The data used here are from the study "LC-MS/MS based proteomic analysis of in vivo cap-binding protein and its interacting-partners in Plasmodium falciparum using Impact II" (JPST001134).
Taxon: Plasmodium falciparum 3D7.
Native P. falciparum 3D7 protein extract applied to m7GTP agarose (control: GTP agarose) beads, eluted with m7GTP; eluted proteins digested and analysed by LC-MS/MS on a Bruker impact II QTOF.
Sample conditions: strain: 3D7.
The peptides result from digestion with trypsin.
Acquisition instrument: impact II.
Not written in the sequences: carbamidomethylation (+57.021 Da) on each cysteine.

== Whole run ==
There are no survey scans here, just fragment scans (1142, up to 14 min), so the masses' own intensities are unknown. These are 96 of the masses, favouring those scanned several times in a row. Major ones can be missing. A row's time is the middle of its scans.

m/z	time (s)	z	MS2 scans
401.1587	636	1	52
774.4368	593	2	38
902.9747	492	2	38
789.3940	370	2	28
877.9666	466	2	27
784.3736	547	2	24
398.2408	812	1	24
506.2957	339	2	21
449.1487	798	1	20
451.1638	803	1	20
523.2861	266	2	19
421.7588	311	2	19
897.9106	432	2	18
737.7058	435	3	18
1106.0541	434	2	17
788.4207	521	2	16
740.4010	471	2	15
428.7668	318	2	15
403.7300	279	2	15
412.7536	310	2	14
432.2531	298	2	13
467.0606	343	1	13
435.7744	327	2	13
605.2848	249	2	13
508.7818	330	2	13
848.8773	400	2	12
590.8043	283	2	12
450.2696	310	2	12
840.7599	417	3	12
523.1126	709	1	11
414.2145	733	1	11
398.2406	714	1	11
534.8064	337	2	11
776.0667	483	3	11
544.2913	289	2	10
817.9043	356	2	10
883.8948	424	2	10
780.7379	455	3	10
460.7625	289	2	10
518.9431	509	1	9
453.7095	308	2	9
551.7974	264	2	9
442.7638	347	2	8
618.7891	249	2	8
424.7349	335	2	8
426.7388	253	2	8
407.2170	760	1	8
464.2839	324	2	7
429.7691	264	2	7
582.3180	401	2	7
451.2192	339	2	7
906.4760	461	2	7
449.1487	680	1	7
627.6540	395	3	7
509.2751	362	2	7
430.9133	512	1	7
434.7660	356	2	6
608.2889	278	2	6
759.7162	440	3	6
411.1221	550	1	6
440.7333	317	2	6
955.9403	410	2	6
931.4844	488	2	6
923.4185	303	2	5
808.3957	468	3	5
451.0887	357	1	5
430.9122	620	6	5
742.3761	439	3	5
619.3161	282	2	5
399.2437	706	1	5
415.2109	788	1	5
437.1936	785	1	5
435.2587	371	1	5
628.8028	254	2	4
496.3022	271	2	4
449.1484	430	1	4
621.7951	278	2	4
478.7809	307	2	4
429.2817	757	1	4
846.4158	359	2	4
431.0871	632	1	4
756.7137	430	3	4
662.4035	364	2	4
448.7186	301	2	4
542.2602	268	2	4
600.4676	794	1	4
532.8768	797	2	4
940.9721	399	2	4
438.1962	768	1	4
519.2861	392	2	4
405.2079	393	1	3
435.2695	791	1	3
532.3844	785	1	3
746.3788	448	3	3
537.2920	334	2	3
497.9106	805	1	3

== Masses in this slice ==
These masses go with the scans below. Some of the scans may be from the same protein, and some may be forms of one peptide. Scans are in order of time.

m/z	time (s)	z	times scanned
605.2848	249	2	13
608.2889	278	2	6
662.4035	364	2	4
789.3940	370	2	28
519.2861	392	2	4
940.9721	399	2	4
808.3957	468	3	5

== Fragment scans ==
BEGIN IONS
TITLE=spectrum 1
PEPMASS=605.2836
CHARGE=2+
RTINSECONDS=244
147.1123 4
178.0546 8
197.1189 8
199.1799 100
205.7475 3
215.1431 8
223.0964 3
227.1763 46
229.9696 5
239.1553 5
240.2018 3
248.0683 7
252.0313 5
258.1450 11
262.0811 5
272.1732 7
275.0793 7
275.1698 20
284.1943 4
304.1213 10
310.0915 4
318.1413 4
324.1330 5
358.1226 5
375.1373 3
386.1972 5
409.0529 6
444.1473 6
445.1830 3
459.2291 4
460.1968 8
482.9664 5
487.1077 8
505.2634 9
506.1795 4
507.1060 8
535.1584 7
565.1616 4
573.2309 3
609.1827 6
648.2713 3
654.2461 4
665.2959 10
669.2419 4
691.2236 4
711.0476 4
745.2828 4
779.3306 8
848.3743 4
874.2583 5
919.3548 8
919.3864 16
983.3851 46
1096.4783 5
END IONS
Ions assigned: [(147.11, "y1"), (275.17, "y2"), (505.26, "y4"), (665.30, "y5"), (779.33, "y6"), (983.39, "y8"), (1096.48, "y9"), (227.18, "b2"), (284.19, "b3"), (258.15, "y2-17"), (386.20, "y3-18"), (648.27, "y5-17"), (919.39, "y8-64"), (199.18, "a2"), (275.08, "NC internal")]
Possible sequences:
  LIGM[Oxidation]NCTEQK	0.99
Source protein: Enolase (ENO, Q8IJN7)

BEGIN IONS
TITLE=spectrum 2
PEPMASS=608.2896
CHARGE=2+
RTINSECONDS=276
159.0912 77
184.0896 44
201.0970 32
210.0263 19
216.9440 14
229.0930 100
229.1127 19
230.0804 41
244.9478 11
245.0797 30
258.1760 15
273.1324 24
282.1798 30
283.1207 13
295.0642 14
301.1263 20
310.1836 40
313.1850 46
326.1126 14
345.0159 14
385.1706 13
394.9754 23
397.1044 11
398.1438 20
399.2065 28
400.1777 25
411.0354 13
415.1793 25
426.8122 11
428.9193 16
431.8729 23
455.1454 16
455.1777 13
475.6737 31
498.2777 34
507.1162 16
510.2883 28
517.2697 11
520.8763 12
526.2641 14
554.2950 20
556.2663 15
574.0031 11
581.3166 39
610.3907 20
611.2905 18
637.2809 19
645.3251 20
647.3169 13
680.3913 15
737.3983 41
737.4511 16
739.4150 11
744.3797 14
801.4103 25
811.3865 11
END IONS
Ions assigned: [(399.21, "y3"), (498.28, "y4"), (645.33, "y5"), (744.38, "y6"), (801.41, "y7"), (229.09, "b2"), (415.18, "b3"), (581.32, "y5-64"), (398.14, "b3-17"), (201.10, "a2"), (159.09, "imm(W)")]
Possible sequences:
  NNWGVM[Oxidation]VSHR	0.99
Source protein: Enolase (ENO, Q8IJN7)

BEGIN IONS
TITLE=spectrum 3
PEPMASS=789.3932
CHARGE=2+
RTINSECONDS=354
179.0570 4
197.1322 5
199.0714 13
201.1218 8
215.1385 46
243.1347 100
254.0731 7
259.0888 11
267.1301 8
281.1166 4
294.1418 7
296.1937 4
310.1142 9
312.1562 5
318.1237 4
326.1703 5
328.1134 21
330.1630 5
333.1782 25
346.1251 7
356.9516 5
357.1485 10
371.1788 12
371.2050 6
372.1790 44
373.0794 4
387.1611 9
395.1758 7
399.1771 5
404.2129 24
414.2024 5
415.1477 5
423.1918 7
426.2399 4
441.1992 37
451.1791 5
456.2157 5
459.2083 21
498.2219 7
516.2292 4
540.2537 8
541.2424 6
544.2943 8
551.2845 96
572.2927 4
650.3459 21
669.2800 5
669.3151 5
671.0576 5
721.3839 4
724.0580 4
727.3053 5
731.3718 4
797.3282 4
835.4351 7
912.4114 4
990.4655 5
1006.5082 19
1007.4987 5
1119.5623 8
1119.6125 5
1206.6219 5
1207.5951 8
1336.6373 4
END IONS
Ions assigned: [(333.18, "y3"), (404.21, "y4"), (551.28, "y5"), (650.35, "y6"), (721.38, "y7"), (835.44, "y8"), (1006.51, "y10"), (1119.56, "y11"), (1206.62, "y12"), (243.13, "b2"), (372.18, "b3"), (459.21, "b4"), (572.29, "b5"), (441.20, "b4-18"), (215.14, "a2"), (201.12, "SL internal"), (328.11, "EES-18 internal"), (346.13, "EES internal")]
Possible sequences:
  IEESLGNNAVFAGEK	0.99
Source protein: Enolase (ENO, Q8IJN7)

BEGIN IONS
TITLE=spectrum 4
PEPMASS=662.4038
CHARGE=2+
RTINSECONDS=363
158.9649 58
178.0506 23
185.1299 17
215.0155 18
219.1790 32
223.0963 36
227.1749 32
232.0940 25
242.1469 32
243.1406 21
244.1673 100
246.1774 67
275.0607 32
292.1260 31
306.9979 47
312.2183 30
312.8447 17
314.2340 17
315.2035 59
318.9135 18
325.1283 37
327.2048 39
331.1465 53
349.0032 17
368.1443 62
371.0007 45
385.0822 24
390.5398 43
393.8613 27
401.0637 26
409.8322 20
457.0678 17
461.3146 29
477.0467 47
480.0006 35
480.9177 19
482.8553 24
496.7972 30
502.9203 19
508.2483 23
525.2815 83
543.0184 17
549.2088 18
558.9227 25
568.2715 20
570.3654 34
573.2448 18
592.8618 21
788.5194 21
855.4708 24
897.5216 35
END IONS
Ions assigned: nothing assigned
Possible sequences: no reliable match

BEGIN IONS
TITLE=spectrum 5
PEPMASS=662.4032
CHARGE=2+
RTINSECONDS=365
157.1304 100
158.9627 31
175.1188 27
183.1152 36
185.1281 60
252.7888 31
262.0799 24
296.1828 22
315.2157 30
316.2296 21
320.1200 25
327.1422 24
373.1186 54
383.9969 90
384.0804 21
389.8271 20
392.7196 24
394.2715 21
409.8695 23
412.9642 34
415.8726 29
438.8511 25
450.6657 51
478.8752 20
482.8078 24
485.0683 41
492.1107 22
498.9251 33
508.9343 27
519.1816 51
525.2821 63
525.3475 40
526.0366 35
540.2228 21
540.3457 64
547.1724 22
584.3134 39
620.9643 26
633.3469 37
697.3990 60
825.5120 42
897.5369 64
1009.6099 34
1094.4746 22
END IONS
Ions assigned: [(897.54, "y8"), (185.13, "b2"), (540.35, "b5"), (1009.61, "b9"), (157.13, "a2")]
Possible sequences:
  AIKNINEIIAPK	0.90
Source protein: Enolase (ENO, Q8IJN7)

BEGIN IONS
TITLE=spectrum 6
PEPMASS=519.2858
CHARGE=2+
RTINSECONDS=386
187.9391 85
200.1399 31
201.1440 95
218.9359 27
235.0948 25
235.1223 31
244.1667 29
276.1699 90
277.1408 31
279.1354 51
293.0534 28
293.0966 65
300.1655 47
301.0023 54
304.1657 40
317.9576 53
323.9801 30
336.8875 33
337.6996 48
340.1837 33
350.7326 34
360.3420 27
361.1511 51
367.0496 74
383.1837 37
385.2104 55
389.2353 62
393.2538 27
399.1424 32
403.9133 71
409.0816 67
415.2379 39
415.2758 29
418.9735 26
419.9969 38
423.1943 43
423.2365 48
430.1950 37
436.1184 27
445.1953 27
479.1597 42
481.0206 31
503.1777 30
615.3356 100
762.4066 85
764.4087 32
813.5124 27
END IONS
Ions assigned: [(389.24, "y3"), (615.34, "y5"), (276.17, "b2"), (423.24, "b3"), (762.41, "b6")]
Possible sequences:
  FKFPELEK	0.85
Source protein: GYF domain-containing protein (PF3D7_0604500, C6KSP3)

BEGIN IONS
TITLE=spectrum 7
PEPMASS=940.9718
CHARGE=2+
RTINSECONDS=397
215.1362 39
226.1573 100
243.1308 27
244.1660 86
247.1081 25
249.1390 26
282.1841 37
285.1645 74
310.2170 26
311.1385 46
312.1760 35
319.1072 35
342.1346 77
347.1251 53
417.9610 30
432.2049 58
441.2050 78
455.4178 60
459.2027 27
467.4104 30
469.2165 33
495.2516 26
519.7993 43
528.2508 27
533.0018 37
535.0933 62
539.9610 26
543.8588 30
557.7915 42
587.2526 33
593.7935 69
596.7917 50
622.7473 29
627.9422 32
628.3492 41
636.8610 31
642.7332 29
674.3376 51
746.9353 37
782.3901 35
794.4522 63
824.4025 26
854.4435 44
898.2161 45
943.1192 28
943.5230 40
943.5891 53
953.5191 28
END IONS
Against scan 3, the neutral mass is about 303.16 Da heavier. The peaks in common include scan 3's b2 and b4. Moved by the same mass: that scan's y5 to 854.44 (y7 here), y6 to 953.52 (y8 here).
Ions assigned: [(854.44, "y7"), (953.52, "y8"), (243.13, "b2"), (459.20, "b4"), (441.21, "b4-18"), (215.14, "a2")]
Possible sequences:
  IEESLGNNAVFAGEKFR	0.90
Source protein: Enolase (ENO, Q8IJN7)

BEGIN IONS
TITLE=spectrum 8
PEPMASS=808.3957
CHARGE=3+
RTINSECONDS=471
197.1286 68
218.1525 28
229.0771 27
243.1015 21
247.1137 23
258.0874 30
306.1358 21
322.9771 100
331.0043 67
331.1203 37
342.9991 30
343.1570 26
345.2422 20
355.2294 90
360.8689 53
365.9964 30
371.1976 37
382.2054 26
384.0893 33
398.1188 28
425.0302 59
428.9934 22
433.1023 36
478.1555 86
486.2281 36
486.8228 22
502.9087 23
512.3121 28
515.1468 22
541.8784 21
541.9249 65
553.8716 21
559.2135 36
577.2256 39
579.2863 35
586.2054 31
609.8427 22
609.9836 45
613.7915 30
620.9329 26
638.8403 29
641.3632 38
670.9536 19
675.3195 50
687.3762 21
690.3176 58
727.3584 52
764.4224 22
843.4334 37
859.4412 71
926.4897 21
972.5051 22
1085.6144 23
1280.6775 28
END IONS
Ions assigned: [(727.36, "y8"), (1280.68, "y13"), (331.12, "b3"), (478.16, "b4"), (577.23, "b5"), (690.32, "b6"), (559.21, "b5-18")]
Possible sequences:
  SDQM[Oxidation]VLPVPCLNVINGGSHAGNK	0.90
Source protein: Enolase (ENO, Q8IJN7)

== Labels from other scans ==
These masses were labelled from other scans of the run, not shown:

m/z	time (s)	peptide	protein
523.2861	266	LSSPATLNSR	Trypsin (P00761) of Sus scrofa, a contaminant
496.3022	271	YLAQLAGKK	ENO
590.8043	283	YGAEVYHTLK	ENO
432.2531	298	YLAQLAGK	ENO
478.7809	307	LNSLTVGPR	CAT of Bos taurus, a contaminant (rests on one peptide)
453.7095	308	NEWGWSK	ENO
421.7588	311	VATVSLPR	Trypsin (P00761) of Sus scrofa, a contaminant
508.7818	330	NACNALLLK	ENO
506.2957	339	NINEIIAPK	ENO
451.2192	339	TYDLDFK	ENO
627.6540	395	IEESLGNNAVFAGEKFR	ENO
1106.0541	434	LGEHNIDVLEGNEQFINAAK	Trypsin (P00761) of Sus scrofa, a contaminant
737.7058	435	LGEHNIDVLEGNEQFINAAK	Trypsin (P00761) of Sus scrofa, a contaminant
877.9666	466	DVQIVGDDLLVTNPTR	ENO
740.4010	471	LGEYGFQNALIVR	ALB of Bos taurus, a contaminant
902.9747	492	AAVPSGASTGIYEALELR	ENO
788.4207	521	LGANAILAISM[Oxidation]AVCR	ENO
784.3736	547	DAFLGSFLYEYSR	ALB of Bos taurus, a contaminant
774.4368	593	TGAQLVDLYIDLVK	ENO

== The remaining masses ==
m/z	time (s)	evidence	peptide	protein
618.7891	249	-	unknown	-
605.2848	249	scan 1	LIGM[Oxidation]NCTEQK	ENO
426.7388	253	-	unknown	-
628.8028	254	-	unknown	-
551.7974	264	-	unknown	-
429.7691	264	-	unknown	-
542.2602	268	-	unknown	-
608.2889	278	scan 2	NNWGVM[Oxidation]VSHR	ENO
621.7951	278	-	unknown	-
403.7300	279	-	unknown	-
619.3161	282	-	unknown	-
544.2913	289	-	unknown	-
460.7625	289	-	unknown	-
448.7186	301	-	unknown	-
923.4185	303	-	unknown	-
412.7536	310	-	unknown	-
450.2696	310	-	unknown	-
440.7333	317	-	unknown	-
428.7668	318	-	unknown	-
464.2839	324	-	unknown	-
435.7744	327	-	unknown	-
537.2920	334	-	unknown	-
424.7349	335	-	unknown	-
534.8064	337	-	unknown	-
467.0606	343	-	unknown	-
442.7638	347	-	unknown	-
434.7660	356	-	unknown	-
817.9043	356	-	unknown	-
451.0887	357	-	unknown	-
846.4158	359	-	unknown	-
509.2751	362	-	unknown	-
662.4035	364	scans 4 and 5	AIKNINEIIAPK	ENO
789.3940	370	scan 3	IEESLGNNAVFAGEK	ENO
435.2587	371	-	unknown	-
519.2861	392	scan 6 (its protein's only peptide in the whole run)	FKFPELEK	GYF domain-containing protein (C6KSP3) (rests on one peptide)
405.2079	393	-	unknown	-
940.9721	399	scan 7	IEESLGNNAVFAGEKFR	ENO
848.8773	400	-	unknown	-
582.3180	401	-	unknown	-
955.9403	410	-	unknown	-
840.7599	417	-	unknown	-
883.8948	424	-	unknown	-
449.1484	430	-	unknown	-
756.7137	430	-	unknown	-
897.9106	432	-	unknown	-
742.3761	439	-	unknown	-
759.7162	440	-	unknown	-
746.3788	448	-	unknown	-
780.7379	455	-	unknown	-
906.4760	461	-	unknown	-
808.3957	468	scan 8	SDQM[Oxidation]VLPVPCLNVINGGSHAGNK	ENO
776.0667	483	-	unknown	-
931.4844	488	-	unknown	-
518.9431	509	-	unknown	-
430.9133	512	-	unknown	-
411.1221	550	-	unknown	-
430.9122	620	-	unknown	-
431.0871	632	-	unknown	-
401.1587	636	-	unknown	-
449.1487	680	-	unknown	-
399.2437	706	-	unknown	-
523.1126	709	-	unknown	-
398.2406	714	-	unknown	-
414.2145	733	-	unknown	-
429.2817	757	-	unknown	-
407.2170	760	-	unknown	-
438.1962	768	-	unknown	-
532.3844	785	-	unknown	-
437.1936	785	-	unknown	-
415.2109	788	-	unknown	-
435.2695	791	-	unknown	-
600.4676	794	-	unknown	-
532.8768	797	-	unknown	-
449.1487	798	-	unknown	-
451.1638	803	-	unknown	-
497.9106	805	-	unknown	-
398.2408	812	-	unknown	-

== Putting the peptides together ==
- Scans 1, 2, 3, 5, 7 and 8: 6 peptides of Enolase (ENO, Q8IJN7). These scans cover residues 67-88, 148-170, 376-385 and 426-442 of its 446 residues.